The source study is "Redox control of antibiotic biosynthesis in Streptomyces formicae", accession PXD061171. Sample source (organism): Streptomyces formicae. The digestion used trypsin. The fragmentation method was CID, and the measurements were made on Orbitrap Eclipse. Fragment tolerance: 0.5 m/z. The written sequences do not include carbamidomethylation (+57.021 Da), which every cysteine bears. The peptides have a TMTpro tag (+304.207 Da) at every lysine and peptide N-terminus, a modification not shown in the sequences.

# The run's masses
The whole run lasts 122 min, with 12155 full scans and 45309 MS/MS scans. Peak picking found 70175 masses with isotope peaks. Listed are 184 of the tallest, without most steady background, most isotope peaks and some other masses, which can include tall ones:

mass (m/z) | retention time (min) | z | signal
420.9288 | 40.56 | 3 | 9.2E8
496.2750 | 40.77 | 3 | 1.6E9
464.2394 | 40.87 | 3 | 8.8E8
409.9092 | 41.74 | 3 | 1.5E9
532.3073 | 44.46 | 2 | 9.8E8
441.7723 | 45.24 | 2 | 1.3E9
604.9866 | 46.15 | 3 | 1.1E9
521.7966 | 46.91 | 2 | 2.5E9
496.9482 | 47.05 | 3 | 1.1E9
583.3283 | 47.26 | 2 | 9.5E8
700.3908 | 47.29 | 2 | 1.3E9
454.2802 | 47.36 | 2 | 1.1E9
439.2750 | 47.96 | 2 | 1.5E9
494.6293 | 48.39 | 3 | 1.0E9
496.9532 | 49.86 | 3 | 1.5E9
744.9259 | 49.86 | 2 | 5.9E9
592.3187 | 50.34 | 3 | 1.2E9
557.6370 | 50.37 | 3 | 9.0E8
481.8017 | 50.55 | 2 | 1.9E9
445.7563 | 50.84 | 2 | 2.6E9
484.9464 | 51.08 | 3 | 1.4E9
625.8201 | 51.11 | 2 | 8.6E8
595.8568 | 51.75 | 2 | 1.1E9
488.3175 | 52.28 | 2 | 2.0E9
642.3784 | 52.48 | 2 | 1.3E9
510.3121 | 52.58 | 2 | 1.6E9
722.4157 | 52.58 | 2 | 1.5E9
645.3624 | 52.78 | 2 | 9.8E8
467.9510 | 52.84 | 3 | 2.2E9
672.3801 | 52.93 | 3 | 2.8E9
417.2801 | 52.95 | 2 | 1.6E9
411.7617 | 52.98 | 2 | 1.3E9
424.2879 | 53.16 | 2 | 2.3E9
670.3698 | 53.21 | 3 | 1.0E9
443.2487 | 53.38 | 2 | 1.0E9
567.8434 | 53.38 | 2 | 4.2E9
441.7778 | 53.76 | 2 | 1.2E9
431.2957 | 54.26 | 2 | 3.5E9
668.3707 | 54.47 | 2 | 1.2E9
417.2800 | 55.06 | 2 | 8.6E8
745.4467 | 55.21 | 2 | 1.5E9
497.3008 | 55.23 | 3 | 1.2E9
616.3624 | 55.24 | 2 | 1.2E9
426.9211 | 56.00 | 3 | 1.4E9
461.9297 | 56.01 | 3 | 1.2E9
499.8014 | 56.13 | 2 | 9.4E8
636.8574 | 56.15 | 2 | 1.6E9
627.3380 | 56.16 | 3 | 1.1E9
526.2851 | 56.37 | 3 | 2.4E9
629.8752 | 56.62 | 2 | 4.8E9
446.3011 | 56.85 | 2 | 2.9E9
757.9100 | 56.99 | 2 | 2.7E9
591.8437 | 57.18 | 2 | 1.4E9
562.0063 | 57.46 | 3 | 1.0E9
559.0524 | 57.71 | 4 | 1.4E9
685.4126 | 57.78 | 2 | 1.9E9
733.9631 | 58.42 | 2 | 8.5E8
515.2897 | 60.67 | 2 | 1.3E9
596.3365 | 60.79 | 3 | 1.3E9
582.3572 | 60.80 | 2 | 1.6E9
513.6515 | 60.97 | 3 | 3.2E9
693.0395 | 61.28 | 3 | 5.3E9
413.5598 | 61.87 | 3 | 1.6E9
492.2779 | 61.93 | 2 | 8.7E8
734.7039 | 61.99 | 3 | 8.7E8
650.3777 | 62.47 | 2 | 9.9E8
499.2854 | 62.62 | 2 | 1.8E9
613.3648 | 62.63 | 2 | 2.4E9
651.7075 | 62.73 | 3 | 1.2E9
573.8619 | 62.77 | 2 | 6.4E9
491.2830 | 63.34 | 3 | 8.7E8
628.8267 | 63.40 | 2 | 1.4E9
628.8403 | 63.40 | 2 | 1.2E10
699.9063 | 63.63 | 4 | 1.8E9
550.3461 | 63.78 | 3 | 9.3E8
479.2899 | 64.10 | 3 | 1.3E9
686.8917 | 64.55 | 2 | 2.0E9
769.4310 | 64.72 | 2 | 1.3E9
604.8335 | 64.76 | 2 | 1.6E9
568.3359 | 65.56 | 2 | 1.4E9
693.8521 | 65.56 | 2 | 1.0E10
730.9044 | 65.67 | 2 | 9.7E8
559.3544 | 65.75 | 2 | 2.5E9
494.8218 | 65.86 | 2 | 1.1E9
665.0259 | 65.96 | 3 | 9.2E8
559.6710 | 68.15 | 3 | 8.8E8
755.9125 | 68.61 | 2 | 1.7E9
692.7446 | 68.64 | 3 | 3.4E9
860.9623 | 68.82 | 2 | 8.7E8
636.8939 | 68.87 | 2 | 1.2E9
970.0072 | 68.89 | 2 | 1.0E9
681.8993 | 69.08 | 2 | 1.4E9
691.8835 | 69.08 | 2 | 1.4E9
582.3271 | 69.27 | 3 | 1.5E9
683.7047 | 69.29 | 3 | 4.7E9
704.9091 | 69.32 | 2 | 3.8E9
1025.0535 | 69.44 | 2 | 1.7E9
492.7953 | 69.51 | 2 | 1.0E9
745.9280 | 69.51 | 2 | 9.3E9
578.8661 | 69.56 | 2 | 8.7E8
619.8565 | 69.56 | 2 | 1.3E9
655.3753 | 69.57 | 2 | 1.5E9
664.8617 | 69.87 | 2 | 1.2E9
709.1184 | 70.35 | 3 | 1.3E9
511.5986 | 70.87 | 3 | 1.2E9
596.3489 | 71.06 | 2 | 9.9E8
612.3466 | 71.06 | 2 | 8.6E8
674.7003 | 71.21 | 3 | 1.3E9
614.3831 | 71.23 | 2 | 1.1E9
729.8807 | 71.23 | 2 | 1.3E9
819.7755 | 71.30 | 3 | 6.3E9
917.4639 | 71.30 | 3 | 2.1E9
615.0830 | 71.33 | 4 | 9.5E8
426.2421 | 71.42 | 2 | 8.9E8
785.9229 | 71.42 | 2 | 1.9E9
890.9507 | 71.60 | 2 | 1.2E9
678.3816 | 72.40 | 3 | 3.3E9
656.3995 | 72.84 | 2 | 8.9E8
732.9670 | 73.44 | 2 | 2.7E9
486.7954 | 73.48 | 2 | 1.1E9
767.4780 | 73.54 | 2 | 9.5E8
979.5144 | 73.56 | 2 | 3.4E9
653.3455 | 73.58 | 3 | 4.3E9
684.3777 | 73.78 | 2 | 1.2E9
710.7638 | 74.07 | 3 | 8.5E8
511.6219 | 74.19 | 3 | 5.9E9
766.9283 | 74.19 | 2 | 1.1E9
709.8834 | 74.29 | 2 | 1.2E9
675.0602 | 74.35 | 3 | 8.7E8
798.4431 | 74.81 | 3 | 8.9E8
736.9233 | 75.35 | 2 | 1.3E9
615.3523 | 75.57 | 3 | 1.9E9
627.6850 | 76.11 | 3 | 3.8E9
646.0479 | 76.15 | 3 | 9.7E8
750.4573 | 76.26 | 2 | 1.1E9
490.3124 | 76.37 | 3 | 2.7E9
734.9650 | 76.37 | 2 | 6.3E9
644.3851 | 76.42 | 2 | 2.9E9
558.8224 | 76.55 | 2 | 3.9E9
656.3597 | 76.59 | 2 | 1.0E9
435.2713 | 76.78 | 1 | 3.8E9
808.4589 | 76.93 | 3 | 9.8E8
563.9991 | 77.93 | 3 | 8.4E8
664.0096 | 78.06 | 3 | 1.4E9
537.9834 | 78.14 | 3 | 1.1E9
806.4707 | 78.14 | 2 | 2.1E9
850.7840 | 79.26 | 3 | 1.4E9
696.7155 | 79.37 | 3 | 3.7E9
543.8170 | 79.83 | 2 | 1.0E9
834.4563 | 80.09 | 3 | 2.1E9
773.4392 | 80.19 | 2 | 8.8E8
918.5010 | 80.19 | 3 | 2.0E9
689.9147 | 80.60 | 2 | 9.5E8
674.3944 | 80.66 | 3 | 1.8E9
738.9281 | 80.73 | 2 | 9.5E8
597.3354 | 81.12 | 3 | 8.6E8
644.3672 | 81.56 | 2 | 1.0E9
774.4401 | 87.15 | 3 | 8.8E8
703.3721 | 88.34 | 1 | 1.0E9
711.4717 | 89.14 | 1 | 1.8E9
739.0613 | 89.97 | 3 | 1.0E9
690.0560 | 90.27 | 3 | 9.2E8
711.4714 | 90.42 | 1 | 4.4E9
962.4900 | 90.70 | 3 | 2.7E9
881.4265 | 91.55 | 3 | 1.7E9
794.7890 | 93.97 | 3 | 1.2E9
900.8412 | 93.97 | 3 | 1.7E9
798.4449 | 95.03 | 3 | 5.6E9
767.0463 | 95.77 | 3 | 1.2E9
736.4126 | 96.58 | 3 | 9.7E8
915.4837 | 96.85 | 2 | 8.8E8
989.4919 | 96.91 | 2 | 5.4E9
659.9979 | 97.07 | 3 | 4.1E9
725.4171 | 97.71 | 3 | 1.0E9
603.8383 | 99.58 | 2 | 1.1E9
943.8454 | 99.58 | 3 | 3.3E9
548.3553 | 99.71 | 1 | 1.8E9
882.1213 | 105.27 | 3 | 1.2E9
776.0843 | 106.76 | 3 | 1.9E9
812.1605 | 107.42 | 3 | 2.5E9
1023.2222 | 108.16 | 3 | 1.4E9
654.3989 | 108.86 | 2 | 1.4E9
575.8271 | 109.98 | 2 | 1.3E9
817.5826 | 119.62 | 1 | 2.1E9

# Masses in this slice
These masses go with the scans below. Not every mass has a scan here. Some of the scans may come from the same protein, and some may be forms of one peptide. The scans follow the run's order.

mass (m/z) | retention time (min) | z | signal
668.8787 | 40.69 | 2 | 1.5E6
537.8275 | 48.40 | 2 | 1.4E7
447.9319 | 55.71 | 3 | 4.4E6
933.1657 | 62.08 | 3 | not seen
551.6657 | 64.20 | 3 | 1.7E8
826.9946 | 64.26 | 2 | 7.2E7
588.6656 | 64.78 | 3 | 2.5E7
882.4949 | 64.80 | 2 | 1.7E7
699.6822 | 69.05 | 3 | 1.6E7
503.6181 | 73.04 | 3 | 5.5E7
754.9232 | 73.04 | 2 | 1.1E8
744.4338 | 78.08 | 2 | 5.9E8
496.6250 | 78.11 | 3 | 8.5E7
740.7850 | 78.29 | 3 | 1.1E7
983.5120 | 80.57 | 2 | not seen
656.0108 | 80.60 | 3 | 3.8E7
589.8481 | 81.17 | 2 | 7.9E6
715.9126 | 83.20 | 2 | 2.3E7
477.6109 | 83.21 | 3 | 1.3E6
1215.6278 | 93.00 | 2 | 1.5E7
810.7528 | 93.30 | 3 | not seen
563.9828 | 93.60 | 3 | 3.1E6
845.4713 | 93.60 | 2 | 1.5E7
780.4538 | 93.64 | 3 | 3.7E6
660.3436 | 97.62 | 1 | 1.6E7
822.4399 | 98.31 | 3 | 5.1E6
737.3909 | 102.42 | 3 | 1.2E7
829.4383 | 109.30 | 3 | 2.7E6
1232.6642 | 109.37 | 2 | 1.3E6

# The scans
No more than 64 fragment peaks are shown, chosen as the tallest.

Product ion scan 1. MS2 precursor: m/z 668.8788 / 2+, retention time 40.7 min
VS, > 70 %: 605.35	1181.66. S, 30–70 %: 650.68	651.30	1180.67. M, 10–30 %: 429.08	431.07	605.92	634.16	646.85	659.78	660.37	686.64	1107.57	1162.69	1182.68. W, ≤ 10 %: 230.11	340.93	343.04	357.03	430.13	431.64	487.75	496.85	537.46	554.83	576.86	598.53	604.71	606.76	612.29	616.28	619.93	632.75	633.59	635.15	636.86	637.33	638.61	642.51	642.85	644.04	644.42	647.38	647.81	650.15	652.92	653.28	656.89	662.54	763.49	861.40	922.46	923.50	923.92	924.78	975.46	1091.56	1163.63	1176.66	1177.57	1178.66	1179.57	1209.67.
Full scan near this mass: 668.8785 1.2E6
Best candidate: GNSVTQTVAR
Conf.: good
Protein: Peptidase S8 and S53, subtilisin, kexin, sedolisin (KY5_6385, A0A291QIX2)
Fragment ions: y8 (861.40), y8++ (431.07), b4 (662.54), b5 (763.49), b8 (1091.56), b9 (1162.69), b4-H2O (644.42), precursor-H2O++ (659.78), b9 13C (1163.63)

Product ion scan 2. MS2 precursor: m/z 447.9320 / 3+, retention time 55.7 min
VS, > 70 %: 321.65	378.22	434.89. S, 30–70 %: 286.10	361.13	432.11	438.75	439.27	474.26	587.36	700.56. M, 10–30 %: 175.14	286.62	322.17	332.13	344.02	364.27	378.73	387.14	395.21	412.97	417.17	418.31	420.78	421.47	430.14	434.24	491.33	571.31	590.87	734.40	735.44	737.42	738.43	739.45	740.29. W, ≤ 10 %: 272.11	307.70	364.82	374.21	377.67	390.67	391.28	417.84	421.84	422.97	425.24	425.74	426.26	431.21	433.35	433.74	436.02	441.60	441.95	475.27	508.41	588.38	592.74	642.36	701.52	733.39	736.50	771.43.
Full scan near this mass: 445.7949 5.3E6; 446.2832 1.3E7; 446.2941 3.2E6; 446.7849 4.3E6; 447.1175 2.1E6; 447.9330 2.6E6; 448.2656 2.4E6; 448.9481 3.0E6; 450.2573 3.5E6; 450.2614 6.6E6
Best candidate: EHALLIGER
Conf.: firm
Protein: Cell shape-determining protein MreB (mreB, A0A291Q8D3)
Fragment ions: y1 (175.14), y3 (361.13), y4 (474.26), y5 (587.36), y6 (700.56), y7 (771.43), b1 (434.24), b2 (571.31), b3 (642.36), b3++ (321.65), b4++ (378.22), b5++ (434.89), b6++ (491.33), b4-H2O (737.42), b5-H2O++ (425.74), b2++ or y2-H2O (286.10), precursor-H2O+++ (441.95), y4 13C (475.27), y5 13C (588.38), y6 13C (701.52)

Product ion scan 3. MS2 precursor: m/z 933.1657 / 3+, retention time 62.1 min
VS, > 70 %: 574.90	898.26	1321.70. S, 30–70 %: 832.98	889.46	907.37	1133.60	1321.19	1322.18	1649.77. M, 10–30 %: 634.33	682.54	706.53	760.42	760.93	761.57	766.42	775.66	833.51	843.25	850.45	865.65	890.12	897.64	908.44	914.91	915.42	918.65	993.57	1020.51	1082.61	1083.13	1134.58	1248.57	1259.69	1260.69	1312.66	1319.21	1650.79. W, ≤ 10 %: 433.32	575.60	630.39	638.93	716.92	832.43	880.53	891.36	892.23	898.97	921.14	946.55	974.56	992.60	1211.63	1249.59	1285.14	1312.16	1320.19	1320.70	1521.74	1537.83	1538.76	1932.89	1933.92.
Best candidate: AGKPADGASSVDLIGTDTATGER
Conf.: firm
Protein: Peptidase S8 and S53, subtilisin, kexin, sedolisin (KY5_6385, A0A291QIX2)
Fragment ions: y6 (634.33), y8 (850.45), y9 (907.37), y10 (1020.51), y11 (1133.60), y12 (1248.57), y15 (1521.74), y17 (1649.77), y19++ (918.65), y20 (1932.89), y22++ (1211.63), b2 (433.32), b3 (865.65), b6++ (574.90), b8++ (638.93), b9++ (682.54), b11++ (775.66), b12++ (832.98), b13++ (889.46), b15++ (974.56), b17++ (1082.61), b22++ (1312.66), b8-NH3 (1259.69), b11-H2O++ (766.42), b13-H2O++ (880.53), y9 13C (908.44), y11 13C (1134.58), y12 13C (1249.59), b8-NH3 13C (1260.69), y17 13C (1650.79), y20 13C (1933.92)

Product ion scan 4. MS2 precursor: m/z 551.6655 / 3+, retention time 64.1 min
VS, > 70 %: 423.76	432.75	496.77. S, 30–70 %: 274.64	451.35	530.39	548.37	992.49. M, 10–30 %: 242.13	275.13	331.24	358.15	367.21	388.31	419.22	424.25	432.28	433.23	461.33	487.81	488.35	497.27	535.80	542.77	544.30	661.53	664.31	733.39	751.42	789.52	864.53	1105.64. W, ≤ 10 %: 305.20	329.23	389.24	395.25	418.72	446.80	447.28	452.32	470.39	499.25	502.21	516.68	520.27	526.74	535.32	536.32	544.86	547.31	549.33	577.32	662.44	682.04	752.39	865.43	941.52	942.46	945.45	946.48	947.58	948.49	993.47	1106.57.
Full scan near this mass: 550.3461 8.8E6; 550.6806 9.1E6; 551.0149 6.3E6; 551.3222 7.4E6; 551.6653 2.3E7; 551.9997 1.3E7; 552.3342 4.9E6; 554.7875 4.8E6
Best candidate: NTGSSLQLPK
Conf.: firm
Protein: Alpha-glucosides-binding periplasmic protein AglE (KY5_3136, A0A291Q9P4)
Fragment ions: y1 (451.35), y2 (548.37), y2++ (274.64), y3 (661.53), y3++ (331.24), y4 (789.52), y4++ (395.25), b1 (419.22), b2 (520.27), b3 (577.32), b4 (664.31), b5 (751.42), b6 (864.53), b6++ (432.75), b7 (992.49), b7++ (496.77), b8 (1105.64), y2-H2O (530.39), b2-H2O (502.21), b5-H2O (733.39), b5-H2O++ (367.21), b6-H2O++ (423.76), b7-H2O++ (487.81), b8-H2O++ (544.30), y1 13C (452.32), y3 13C (662.44), b5 13C (752.39), b6 13C (865.43), b7 13C (993.47), b8 13C (1106.57)

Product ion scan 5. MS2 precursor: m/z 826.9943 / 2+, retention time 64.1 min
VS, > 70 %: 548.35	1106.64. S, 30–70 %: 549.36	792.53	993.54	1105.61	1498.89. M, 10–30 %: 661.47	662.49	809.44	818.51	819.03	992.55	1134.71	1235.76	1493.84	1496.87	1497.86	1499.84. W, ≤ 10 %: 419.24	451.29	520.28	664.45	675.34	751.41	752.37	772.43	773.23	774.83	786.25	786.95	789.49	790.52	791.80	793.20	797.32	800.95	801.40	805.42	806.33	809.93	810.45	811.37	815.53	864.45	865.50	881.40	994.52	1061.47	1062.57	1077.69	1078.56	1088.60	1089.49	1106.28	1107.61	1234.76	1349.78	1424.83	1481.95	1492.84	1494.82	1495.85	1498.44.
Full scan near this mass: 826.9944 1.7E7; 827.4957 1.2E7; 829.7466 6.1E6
The same neutral mass as scan 4, in a different charge state and at about the same time. The peaks in common include scan 4's b5, b6, b7, b8, y1, y2, y3 and y4.
Best candidate: NTGSSLQLPK
Conf.: firm
Protein: Alpha-glucosides-binding periplasmic protein AglE (KY5_3136, A0A291Q9P4)
Fragment ions: y1 (451.29), y2 (548.35), y3 (661.47), y4 (789.49), y9 (1234.76), b1 (419.24), b2 (520.28), b4 (664.45), b5 (751.41), b6 (864.45), b7 (992.55), b8 (1105.61), y4-NH3 (772.43), b8-NH3 (1088.60), a8 (1077.69), b8-NH3 13C (1089.49)

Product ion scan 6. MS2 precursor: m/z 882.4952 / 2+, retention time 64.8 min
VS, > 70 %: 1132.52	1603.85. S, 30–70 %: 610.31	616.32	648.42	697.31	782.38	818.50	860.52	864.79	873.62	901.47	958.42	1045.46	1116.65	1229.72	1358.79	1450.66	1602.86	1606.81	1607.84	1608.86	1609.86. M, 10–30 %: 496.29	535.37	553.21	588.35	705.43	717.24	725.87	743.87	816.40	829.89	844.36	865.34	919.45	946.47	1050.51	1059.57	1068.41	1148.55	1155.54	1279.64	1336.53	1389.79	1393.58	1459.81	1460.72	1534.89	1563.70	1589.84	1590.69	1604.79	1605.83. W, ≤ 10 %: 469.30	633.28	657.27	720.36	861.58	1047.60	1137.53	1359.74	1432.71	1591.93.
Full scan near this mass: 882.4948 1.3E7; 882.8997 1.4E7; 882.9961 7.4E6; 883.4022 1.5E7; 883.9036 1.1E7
Best candidate: TELGLTQTQLAER
Conf.: firm
Protein: HTH cro/C1-type domain-containing protein (KY5_3661, A0A291QAF9)
Fragment ions: y5 (616.32), y8 (946.47), y9 (1059.57), y10 (1116.65), y11 (1229.72), y12 (1358.79), b2 (535.37), b3 (648.42), b4 (705.43), b5 (818.50), b6 (919.45), b7 (1047.60), b8 (1148.55), b10 (1389.79), b12 (1589.84), precursor-H2O++ (873.62), y12 13C (1359.74), b12 13C (1590.69)

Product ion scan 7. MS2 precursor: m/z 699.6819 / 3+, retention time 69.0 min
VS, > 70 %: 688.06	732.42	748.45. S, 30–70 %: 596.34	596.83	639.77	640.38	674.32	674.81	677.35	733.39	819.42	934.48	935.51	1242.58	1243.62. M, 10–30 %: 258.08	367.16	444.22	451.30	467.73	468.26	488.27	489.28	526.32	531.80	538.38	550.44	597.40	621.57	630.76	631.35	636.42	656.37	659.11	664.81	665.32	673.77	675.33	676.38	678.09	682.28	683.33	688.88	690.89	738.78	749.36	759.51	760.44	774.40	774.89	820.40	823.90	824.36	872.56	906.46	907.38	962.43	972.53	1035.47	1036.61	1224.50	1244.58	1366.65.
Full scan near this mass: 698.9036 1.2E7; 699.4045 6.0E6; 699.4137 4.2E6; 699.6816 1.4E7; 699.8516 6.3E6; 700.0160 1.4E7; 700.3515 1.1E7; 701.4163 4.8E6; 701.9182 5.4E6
Best candidate: GDTVAWQESSPFGQQR
Conf.: firm
Protein: Zinc metalloproteinase / aureolysin (KY5_6977c, A0A291QKM1)
Fragment ions: y4 (488.27), y6 (732.42), y7 (819.42), y8 (906.46), y9 (1035.47), b4 (677.35), b5 (748.45), b6 (934.48), b8++ (596.34), b9++ (639.77), b10++ (683.33), b15++ (962.43), b10-H2O++ (674.32), y4 13C (489.28), b5 13C (749.36), y7 13C (820.40)

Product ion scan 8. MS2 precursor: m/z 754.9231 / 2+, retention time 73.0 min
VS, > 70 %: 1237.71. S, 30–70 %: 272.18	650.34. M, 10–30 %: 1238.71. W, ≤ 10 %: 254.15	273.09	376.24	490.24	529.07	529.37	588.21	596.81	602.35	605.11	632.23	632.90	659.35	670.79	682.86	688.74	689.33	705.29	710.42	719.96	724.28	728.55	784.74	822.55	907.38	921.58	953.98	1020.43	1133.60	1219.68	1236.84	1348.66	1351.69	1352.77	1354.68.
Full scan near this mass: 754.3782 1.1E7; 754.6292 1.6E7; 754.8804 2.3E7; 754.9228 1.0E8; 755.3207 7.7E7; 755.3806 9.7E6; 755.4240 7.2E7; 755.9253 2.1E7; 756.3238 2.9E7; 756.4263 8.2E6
Best candidate: ALLGYVGGSDPR
Conf.: firm
Protein: Uncharacterized protein (J4032_08250, A0ABY3WLS8)
Fragment ions: y2 (272.18), y9 (907.38), y11 (1133.60), b3 (602.35), b6 (921.58), b10 (1237.71), b10-H2O (1219.68), b10 13C (1238.71)

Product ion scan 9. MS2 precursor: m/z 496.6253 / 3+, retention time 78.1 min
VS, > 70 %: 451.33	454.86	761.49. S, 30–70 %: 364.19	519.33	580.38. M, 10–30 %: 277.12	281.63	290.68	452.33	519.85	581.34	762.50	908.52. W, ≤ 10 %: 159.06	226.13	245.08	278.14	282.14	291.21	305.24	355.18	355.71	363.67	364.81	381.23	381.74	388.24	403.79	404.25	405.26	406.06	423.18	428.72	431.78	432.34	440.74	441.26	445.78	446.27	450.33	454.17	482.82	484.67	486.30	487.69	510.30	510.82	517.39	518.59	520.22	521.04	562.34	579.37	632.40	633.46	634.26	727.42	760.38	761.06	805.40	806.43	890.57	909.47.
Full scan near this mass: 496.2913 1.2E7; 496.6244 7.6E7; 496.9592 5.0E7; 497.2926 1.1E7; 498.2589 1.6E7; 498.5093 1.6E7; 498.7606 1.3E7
Best candidate: VLDEFEK
Conf.: firm
Protein: Alpha-glucosides-binding periplasmic protein AglE (KY5_3136, A0A291Q9P4)
Fragment ions: y1 (451.33), y2 (580.38), y2++ (290.68), y3 (727.42), y3++ (364.19), b1 (404.25), b2 (517.39), b3 (632.40), b4 (761.49), b4++ (381.23), b5 (908.52), b5++ (454.86), b6++ (519.33), y2-H2O (562.34), b5-H2O++ (445.78), b6-H2O++ (510.30), b1 13C (405.26), y1 13C (452.33), y2 13C (581.34), b3 13C (633.46), b4 13C (762.50), b5 13C (909.47)

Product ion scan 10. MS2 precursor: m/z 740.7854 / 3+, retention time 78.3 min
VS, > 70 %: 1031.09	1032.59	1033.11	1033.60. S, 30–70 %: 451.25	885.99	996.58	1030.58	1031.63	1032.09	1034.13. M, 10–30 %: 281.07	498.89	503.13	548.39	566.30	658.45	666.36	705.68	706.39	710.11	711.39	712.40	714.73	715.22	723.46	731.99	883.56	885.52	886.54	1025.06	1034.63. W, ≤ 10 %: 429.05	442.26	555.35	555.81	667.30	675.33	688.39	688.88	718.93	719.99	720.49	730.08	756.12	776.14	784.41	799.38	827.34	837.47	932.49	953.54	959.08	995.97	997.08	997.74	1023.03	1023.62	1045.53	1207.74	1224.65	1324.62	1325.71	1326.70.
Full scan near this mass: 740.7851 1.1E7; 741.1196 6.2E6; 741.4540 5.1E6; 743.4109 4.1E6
Best candidate: NYELESALLKK
Conf.: good
Protein: UTP--glucose-1-phosphate uridylyltransferase (KY5_3383c, A0A291Q9L7)
Fragment ions: y1 (451.25), y2 (883.56), y2++ (442.26), y3 (996.58), y3++ (498.89), y4++ (555.35), b3 (711.39), b5 (953.54), b8 (1224.65), b10++ (885.99), b3 13C (712.40)

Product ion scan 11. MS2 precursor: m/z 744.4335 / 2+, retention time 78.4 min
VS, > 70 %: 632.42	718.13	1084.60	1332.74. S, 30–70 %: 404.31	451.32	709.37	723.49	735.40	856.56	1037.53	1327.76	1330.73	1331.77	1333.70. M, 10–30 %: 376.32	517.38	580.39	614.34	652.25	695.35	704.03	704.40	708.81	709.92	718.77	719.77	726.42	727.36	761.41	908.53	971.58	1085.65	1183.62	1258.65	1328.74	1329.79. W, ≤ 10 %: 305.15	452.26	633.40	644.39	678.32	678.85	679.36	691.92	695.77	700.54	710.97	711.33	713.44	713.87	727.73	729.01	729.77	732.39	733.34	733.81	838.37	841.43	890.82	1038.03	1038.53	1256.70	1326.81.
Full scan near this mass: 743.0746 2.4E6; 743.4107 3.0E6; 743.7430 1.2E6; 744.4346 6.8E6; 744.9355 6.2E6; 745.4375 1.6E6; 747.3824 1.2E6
The same neutral mass as scan 9, in a different charge state and at about the same time. Recurring here: scan 9's b1, b2, b3, b4, b5, y1, y2 and y3.
Best candidate: VLDEFEK
Conf.: firm
Protein: Alpha-glucosides-binding periplasmic protein AglE (KY5_3136, A0A291Q9P4)
Fragment ions: y1 (451.32), y2 (580.39), y3 (727.36), y4 (856.56), y5 (971.58), y6 (1084.60), b1 (404.31), b2 (517.38), b3 (632.42), b4 (761.41), b5 (908.53), b6 (1037.53), b3-H2O (614.34), a1 (376.32), precursor-H2O++ (735.40), y1 13C (452.26), b3 13C (633.40), y6 13C (1085.65)

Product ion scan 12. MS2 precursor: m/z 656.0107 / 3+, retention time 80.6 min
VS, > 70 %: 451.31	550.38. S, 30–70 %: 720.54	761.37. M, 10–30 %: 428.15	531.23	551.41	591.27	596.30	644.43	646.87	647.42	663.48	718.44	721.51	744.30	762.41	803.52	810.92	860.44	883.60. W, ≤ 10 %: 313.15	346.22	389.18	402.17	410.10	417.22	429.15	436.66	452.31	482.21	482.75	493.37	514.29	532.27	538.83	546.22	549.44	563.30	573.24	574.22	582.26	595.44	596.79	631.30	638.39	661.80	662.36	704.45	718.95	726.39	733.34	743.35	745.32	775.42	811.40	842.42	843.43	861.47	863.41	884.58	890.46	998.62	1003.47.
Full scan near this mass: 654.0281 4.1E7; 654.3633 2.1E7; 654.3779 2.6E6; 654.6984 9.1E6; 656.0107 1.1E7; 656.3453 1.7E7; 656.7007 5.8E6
Best candidate: IATNVCLDMLNAGNR
Conf.: good
Protein: RNA polymerase sigma-70 factor (KY5_5026c, A0A291QEY7)
Fragment ions: y3 (346.22), y4 (417.22), y5 (531.23), y6 (644.43), y8 (890.46), y9 (1003.47), y10++ (582.26), b4 (704.45), b5 (803.52), b8++ (596.30), b10++ (718.44), b12++ (810.92), y5-NH3 (514.29), y5 13C (532.27)

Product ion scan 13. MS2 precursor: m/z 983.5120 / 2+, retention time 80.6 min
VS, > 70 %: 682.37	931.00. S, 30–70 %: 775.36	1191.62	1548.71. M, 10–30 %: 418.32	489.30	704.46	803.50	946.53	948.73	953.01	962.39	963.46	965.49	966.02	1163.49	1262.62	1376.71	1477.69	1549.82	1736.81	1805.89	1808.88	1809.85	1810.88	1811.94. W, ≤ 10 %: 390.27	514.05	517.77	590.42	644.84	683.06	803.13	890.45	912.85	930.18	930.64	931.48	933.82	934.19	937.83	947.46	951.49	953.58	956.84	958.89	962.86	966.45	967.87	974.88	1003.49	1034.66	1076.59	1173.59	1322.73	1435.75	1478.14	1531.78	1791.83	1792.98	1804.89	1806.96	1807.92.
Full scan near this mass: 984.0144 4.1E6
Same neutral mass as scan 12, in a different charge state and at about the same time. Recurring here: that scan's b4, b5, y8 and y9.
Best candidate: IATNVCLDMLNAGNR
Conf.: firm
Protein: RNA polymerase sigma-70 factor (KY5_5026c, A0A291QEY7)
Fragment ions: y7 (775.36), y8 (890.45), y9 (1003.49), y10 (1163.49), y11 (1262.62), y12 (1376.71), y13 (1477.69), y14 (1548.71), b1 (418.32), b2 (489.30), b3 (590.42), b4 (704.46), b5 (803.50), b6 (963.46), b7 (1076.59), b8 (1191.62), b9 (1322.73), b10 (1435.75), b11 (1549.82), b14 (1791.83), b6-NH3 (946.53), b8-H2O (1173.59), a1 (390.27), b6-NH3 13C (947.46), b14 13C (1792.98)

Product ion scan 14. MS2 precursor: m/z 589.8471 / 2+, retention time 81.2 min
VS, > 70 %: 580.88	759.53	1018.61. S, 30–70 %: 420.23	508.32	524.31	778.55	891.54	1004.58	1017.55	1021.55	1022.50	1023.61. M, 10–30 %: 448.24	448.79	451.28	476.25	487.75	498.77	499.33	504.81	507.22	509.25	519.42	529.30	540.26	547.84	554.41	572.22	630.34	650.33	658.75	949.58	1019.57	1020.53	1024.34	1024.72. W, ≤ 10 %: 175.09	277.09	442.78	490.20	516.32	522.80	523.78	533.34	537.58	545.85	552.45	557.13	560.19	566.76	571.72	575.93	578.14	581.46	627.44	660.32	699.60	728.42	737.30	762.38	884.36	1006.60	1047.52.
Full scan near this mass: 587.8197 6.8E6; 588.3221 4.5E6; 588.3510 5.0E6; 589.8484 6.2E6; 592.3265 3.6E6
Best candidate: DVMQLLR
Conf.: firm
Protein: ABC transporter ATP-binding protein (KY5_1710c, A0A291Q5C0)
Fragment ions: y1 (175.09), y4 (529.30), y5 (660.32), y6 (759.53), b1 (420.23), b2 (519.42), b3 (650.33), b4 (778.55), b5 (891.54), b6 (1004.58), precursor-H2O++ (580.88)

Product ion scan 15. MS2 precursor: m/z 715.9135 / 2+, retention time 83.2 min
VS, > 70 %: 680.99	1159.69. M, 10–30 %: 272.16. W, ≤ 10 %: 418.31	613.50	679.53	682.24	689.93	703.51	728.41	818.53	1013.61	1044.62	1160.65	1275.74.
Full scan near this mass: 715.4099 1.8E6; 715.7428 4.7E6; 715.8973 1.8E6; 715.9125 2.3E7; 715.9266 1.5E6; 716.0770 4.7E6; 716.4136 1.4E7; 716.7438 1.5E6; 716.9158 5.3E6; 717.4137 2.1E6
Best candidate: LLGDDLIDPR
Conf.: firm
Protein: UTP--glucose-1-phosphate uridylyltransferase (KY5_3383c, A0A291Q9L7)
Fragment ions: y2 (272.16), y5 (613.50), y6 (728.41), b1 (418.31), b4 (703.51), b5 (818.53), b7 (1044.62), b8 (1159.69), b8 13C (1160.65)

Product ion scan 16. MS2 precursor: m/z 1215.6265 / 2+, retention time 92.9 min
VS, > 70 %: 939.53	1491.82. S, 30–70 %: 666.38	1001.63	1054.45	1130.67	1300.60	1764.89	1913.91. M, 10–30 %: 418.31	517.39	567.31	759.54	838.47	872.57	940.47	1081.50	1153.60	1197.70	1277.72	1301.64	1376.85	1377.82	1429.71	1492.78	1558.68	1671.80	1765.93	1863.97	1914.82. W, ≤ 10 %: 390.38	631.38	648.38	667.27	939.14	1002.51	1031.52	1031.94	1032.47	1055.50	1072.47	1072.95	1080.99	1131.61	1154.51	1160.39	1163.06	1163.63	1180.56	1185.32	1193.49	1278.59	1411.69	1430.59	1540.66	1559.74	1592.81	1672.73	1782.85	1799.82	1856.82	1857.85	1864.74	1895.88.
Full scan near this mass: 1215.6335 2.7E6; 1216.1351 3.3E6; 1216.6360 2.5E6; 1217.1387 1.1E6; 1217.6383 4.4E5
Best candidate: IVGGQLEEFVDTGDVSFSAR
Conf.: firm
Protein: ABC transporter ATP-binding protein (KY5_1710c, A0A291Q5C0)
Fragment ions: y5 (567.31), y6 (666.38), y8 (838.47), y9 (939.53), y10 (1054.45), y11 (1153.60), y12 (1300.60), y13 (1429.71), y14 (1558.68), y15 (1671.80), y16 (1799.82), y17 (1856.82), y18 (1913.91), b1 (418.31), b2 (517.39), b4 (631.38), b5 (759.54), b6 (872.57), b7 (1001.63), b8 (1130.67), b9 (1277.72), b10 (1376.85), b11 (1491.82), b12 (1592.81), b14 (1764.89), b15 (1863.97), y6-H2O (648.38), y13-H2O (1411.69), y14-H2O (1540.66), y16-NH3 (1782.85), y18-H2O (1895.88), a1 (390.38), y6 13C (667.27), y9 13C (940.47), b7 13C (1002.51), y10 13C (1055.50), b8 13C (1131.61), y11 13C (1154.51), b9 13C (1278.59), y12 13C (1301.64), b10 13C (1377.82), y13 13C (1430.59), b11 13C (1492.78), y14 13C (1559.74), y15 13C (1672.73), b14 13C (1765.93), y17 13C (1857.85), y18 13C (1914.82)

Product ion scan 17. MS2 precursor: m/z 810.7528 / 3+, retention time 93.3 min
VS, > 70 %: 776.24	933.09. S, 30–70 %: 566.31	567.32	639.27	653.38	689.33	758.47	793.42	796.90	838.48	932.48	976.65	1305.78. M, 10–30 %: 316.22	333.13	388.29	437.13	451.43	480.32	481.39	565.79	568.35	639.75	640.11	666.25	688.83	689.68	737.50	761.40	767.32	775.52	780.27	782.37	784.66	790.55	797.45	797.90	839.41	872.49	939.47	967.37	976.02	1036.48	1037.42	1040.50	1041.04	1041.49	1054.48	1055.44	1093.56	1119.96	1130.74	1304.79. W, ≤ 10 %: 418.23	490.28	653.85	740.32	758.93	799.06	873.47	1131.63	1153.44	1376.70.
Same neutral mass as scan 16, at another charge and at about the same time. Shared peaks include scan 16's b8, b10, y5, y6, y8, y9, y10 and y11.
Best candidate: IVGGQLEEFVDTGDVSFSAR
Conf.: firm
Protein: ABC transporter ATP-binding protein (KY5_1710c, A0A291Q5C0)
Fragment ions: y3 (333.13), y4 (480.32), y5 (567.32), y6 (666.25), y8 (838.48), y9 (939.47), y10 (1054.48), y11 (1153.44), y14++ (780.27), b1 (418.23), b6 (872.49), b8 (1130.74), b10 (1376.70), b10++ (689.33), b12++ (796.90), b15++ (932.48), b16++ (976.02), b11-H2O++ (737.50), y3-NH3 or b4++ (316.22), y8 13C (839.41), b6 13C (873.47), y10 13C (1055.44), b8 13C (1131.63)

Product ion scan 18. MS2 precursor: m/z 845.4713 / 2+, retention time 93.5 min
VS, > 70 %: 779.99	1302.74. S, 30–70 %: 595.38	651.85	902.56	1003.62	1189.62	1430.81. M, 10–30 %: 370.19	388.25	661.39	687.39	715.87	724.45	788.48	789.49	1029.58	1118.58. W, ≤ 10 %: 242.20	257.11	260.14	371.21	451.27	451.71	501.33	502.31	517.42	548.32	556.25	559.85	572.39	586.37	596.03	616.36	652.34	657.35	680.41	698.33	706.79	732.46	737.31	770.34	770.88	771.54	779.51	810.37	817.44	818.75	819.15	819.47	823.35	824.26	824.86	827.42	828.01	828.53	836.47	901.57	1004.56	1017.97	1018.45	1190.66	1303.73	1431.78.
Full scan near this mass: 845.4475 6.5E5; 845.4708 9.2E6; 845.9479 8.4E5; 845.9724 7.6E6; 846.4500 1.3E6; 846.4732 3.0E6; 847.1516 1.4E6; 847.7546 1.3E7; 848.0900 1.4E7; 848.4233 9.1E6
Best candidate: GGEIQLTDALQQL
Conf.: firm
Protein: UTP--glucose-1-phosphate uridylyltransferase (KY5_3383c, A0A291Q9L7)
Fragment ions: y2 (260.14), y3 (388.25), y4 (501.33), y5 (572.39), y6 (687.39), y7 (788.48), y8 (901.57), y9 (1029.58), b3 (548.32), b4 (661.39), b5 (789.49), b6 (902.56), b7 (1003.62), b8 (1118.58), b9 (1189.62), b10 (1302.74), b11 (1430.81), y2-H2O (242.20), y3-H2O (370.19), y7-H2O (770.34), precursor-H2O++ (836.47), b7 13C (1004.56), b9 13C (1190.66), b10 13C (1303.73), b11 13C (1431.78)

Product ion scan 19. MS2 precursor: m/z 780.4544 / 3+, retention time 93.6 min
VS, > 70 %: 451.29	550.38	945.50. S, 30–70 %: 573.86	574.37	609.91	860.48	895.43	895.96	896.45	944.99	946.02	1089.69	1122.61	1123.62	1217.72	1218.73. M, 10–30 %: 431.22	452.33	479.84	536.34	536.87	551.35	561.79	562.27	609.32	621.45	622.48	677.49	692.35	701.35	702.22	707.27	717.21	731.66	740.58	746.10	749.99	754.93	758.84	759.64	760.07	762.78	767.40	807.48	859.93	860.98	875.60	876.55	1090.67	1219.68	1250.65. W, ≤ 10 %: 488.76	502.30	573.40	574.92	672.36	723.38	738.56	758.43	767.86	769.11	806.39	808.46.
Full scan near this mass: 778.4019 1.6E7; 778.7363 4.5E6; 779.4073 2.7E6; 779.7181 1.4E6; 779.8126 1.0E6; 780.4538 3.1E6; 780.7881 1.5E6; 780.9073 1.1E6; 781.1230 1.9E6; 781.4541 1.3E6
Best candidate: SVDAVVTLGAPFADAAVK
Conf.: firm
Protein: Inositol transport system sugar-binding protein (KY5_6626, A0A291QJK5)
Fragment ions: y1 (451.29), y2 (550.38), y3 (621.45), y4 (692.35), y5 (807.48), y8 (1122.61), y8++ (561.79), y10 (1250.65), b4 (677.49), b6 (875.60), b8 (1089.69), b9++ (573.86), b10 (1217.72), b10++ (609.32), b12++ (731.66), b13++ (767.40), b15++ (859.93), b16++ (895.96), b17++ (945.50), y1 13C (452.33), y2 13C (551.35), y3 13C (622.48), y5 13C (808.46), b6 13C (876.55), b8 13C (1090.67), b10 13C (1218.73)

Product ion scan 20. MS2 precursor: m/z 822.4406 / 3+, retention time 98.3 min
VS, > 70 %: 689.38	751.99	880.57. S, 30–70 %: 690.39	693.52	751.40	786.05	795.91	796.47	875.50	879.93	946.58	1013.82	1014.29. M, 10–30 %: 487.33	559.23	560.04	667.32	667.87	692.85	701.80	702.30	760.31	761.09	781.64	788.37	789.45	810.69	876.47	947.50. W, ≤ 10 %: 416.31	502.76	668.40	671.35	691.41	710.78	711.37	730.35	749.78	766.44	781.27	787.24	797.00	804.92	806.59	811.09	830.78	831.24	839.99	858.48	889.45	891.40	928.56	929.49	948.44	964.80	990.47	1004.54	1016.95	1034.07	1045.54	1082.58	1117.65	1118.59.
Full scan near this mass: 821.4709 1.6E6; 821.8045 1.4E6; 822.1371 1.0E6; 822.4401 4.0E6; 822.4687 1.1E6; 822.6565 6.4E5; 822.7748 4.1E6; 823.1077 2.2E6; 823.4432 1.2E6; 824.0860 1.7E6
Best candidate: ASEVAELIDTSVASVN[Deamidated]SALQR
Conf.: good
Protein: RNA polymerase sigma-70 factor (KY5_5026c, A0A291QEY7)
Fragment ions: y3 (416.31), y4 (487.33), y6 (689.38), y7 (788.37), y8 (875.50), b6 (891.40), b7 (1004.54), b8 (1117.65), b10++ (667.32), b11++ (711.37), b12++ (760.31), b13++ (795.91), y6-H2O (671.35), y8-NH3 (858.48), b12-H2O++ (751.40), y18-H2O++ or y9-H2O (928.56), y9 or b16++ (946.58), y6 13C (690.39), y7 13C (789.45), y8 13C (876.47), b8 13C (1118.59)

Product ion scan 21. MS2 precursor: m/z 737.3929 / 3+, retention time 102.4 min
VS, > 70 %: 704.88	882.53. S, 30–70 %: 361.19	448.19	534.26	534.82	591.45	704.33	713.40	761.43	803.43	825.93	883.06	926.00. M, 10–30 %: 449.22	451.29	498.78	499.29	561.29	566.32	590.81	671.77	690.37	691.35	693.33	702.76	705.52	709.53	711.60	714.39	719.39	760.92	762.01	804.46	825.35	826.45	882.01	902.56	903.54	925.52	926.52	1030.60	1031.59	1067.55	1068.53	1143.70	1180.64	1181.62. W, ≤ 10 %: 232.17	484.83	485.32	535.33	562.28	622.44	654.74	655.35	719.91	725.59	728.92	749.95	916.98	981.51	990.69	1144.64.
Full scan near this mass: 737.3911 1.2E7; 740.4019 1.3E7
Best candidate: GGFM[Oxidation]PWAIQVIEISEGR
Conf.: firm
Protein: RNA polymerase sigma-70 factor (KY5_5026c, A0A291QEY7)
Fragment ions: y2 (232.17), y3 (361.19), y4 (448.19), y5 (561.29), y6 (690.37), y7 (803.43), y8 (902.56), y9 (1030.60), y10 (1143.70), b3 (566.32), b4 (713.40), b7 (1067.55), b7++ (534.26), b8 (1180.64), b8++ (590.81), b10++ (704.33), b11++ (760.92), b12++ (825.93), b13++ (882.01), y4 13C (449.22), y5 13C (562.28), b4 13C (714.39), y7 13C (804.46), y8 13C (903.54), y9 13C (1031.59), y10 13C (1144.64), b8 13C (1181.62)

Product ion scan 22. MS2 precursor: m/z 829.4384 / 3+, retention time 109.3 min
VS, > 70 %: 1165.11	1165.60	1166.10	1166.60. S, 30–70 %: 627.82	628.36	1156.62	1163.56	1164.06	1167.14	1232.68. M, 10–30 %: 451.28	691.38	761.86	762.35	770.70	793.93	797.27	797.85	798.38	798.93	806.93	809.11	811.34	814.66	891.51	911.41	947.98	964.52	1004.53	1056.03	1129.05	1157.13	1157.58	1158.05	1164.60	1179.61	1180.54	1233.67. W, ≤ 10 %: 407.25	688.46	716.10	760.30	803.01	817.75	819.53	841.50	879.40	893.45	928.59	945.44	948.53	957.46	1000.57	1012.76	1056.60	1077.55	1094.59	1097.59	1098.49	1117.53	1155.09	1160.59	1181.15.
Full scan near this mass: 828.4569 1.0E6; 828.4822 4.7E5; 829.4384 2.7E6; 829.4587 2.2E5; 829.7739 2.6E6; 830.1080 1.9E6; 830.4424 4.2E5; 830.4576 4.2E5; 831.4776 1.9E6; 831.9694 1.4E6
Best candidate: ASEVAELIDTSVASVNSALQR + a sodium ion in place of a proton (+21.982 Da) (site open)
Conf.: tentative
Protein: RNA polymerase sigma-70 factor (KY5_5026c, A0A291QEY7), if the peptide is right
Fragment ions: y6 (688.46), y9 (945.44), y12 (1232.68), y19++ (1012.76), y20++ (1056.03), b4 (691.38), b5 (762.35), b6 (891.51), b7 (1004.53), b8 (1117.53), b13++ (806.93), b16++ (957.46), b17++ (1000.57), b20++ (1156.62), y9-NH3 (928.59), b14-H2O++ (841.50), y18++ or b16-H2O++ (947.98), y12 13C (1233.67)

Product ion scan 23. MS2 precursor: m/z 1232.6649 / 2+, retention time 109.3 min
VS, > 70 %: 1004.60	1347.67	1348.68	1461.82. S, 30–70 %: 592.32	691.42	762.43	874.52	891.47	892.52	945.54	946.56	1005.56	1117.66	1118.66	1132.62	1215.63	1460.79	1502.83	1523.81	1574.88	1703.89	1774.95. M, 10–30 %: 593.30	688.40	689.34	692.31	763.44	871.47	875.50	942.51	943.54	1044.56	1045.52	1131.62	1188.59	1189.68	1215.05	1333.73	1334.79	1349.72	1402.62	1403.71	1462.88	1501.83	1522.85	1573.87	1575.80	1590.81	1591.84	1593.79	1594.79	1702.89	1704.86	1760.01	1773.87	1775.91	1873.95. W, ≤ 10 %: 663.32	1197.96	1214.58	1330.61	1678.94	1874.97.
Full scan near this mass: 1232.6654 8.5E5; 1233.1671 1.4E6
Relative to scan 20, this peptide measures about 0.98 Da lighter. The peaks in common include that scan's b6, b7 and b8.
Best candidate: ASEVAELIDTSVASVNSALQR
Conf.: firm
Protein: RNA polymerase sigma-70 factor (KY5_5026c, A0A291QEY7)
Fragment ions: y6 (688.40), y8 (874.52), y9 (945.54), y10 (1044.56), y11 (1131.62), y13 (1347.67), y14 (1460.79), y15 (1573.87), y16 (1702.89), y17 (1773.87), y20++ (1045.52), b3 (592.32), b4 (691.42), b5 (762.43), b6 (891.47), b7 (1004.60), b8 (1117.66), b10 (1333.73), b13 (1590.81), y13-NH3 (1330.61), b12-H2O (1501.83), b16-NH3 (1873.95), a4 (663.32), b9-H2O or y12-H2O (1214.58), b3 13C (593.30), b4 13C (692.31), b5 13C (763.44), b6 13C (892.52), y9 13C (946.56), b7 13C (1005.56), b16-NH3 13C (1874.97)

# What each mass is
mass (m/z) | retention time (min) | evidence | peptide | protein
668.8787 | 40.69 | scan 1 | GNSVTQTVAR | Peptidase S8 and S53, subtilisin, kexin, sedolisin (A0A291QIX2)
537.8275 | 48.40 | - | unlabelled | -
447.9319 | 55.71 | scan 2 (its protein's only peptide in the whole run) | EHALLIGER | mreB (rests on one peptide)
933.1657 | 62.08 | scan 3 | AGKPADGASSVDLIGTDTATGER | Peptidase S8 and S53, subtilisin, kexin, sedolisin (A0A291QIX2)
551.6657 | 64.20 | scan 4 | NTGSSLQLPK | Alpha-glucosides-binding periplasmic protein AglE (A0A291Q9P4)
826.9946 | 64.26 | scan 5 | NTGSSLQLPK | Alpha-glucosides-binding periplasmic protein AglE (A0A291Q9P4)
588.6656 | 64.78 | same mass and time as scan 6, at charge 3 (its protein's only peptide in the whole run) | TELGLTQTQLAER | HTH cro/C1-type domain-containing protein (A0A291QAF9) (rests on one peptide)
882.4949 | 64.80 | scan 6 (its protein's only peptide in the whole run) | TELGLTQTQLAER | HTH cro/C1-type domain-containing protein (A0A291QAF9) (rests on one peptide)
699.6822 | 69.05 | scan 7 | GDTVAWQESSPFGQQR | Zinc metalloproteinase / aureolysin (A0A291QKM1)
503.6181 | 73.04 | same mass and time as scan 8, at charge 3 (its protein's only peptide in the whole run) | ALLGYVGGSDPR | Uncharacterized protein (A0ABY3WLS8) (rests on one peptide)
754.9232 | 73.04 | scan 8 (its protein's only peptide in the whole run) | ALLGYVGGSDPR | Uncharacterized protein (A0ABY3WLS8) (rests on one peptide)
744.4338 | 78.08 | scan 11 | VLDEFEK | Alpha-glucosides-binding periplasmic protein AglE (A0A291Q9P4)
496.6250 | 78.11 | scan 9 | VLDEFEK | Alpha-glucosides-binding periplasmic protein AglE (A0A291Q9P4)
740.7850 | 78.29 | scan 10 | NYELESALLKK | UTP--glucose-1-phosphate uridylyltransferase (A0A291Q9L7)
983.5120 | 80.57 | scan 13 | IATNVCLDMLNAGNR | RNA polymerase sigma-70 factor (A0A291QEY7)
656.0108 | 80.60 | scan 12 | IATNVCLDMLNAGNR | RNA polymerase sigma-70 factor (A0A291QEY7)
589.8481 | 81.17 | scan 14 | DVMQLLR | ABC transporter ATP-binding protein (A0A291Q5C0)
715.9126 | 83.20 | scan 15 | LLGDDLIDPR | UTP--glucose-1-phosphate uridylyltransferase (A0A291Q9L7)
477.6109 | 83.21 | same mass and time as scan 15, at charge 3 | LLGDDLIDPR | UTP--glucose-1-phosphate uridylyltransferase (A0A291Q9L7)
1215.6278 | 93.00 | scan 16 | IVGGQLEEFVDTGDVSFSAR | ABC transporter ATP-binding protein (A0A291Q5C0)
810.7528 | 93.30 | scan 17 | IVGGQLEEFVDTGDVSFSAR | ABC transporter ATP-binding protein (A0A291Q5C0)
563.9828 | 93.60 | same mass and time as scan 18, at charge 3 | GGEIQLTDALQQL | UTP--glucose-1-phosphate uridylyltransferase (A0A291Q9L7)
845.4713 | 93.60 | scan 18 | GGEIQLTDALQQL | UTP--glucose-1-phosphate uridylyltransferase (A0A291Q9L7)
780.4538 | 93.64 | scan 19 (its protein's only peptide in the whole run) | SVDAVVTLGAPFADAAVK | Inositol transport system sugar-binding protein (A0A291QJK5) (rests on one peptide)
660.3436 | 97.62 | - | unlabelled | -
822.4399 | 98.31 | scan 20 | ASEVAELIDTSVASVN[Deamidated]SALQR | RNA polymerase sigma-70 factor (A0A291QEY7)
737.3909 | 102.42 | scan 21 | GGFM[Oxidation]PWAIQVIEISEGR | RNA polymerase sigma-70 factor (A0A291QEY7)
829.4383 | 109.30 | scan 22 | ASEVAELIDTSVASVNSALQR plus a sodium ion in place of a proton (+21.982 Da), site not determined (only a guess) | RNA polymerase sigma-70 factor (A0A291QEY7), if the peptide is right
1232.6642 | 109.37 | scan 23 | ASEVAELIDTSVASVNSALQR | RNA polymerase sigma-70 factor (A0A291QEY7)

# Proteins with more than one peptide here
- Scans 1 and 3: 2 peptides of Peptidase S8 and S53, subtilisin, kexin, sedolisin (KY5_6385, A0A291QIX2). These scans cover residues 629-651 and 1238-1247 of its 1252 residues.
- Scans 4, 5, 9 and 11: 2 peptides of Alpha-glucosides-binding periplasmic protein AglE (KY5_3136, A0A291Q9P4). These scans cover residues 53-62 and 85-91 of its 463 residues.
- Scans 10, 15 and 18: 3 peptides of UTP--glucose-1-phosphate uridylyltransferase (KY5_3383c, A0A291Q9L7). These scans cover residues 78-88, 136-145 and 234-246 of its 304 residues.
- Scans 12, 13, 20, 21 and 23: 3 peptides of RNA polymerase sigma-70 factor (KY5_5026c, A0A291QEY7). These scans cover residues 67-81, 162-182 and 286-302 of its 327 residues. Scan 22 may belong here too.
- Scans 14, 16 and 17: 2 peptides of ABC transporter ATP-binding protein (KY5_1710c, A0A291Q5C0). These scans cover residues 309-328 and 497-503 of its 889 residues.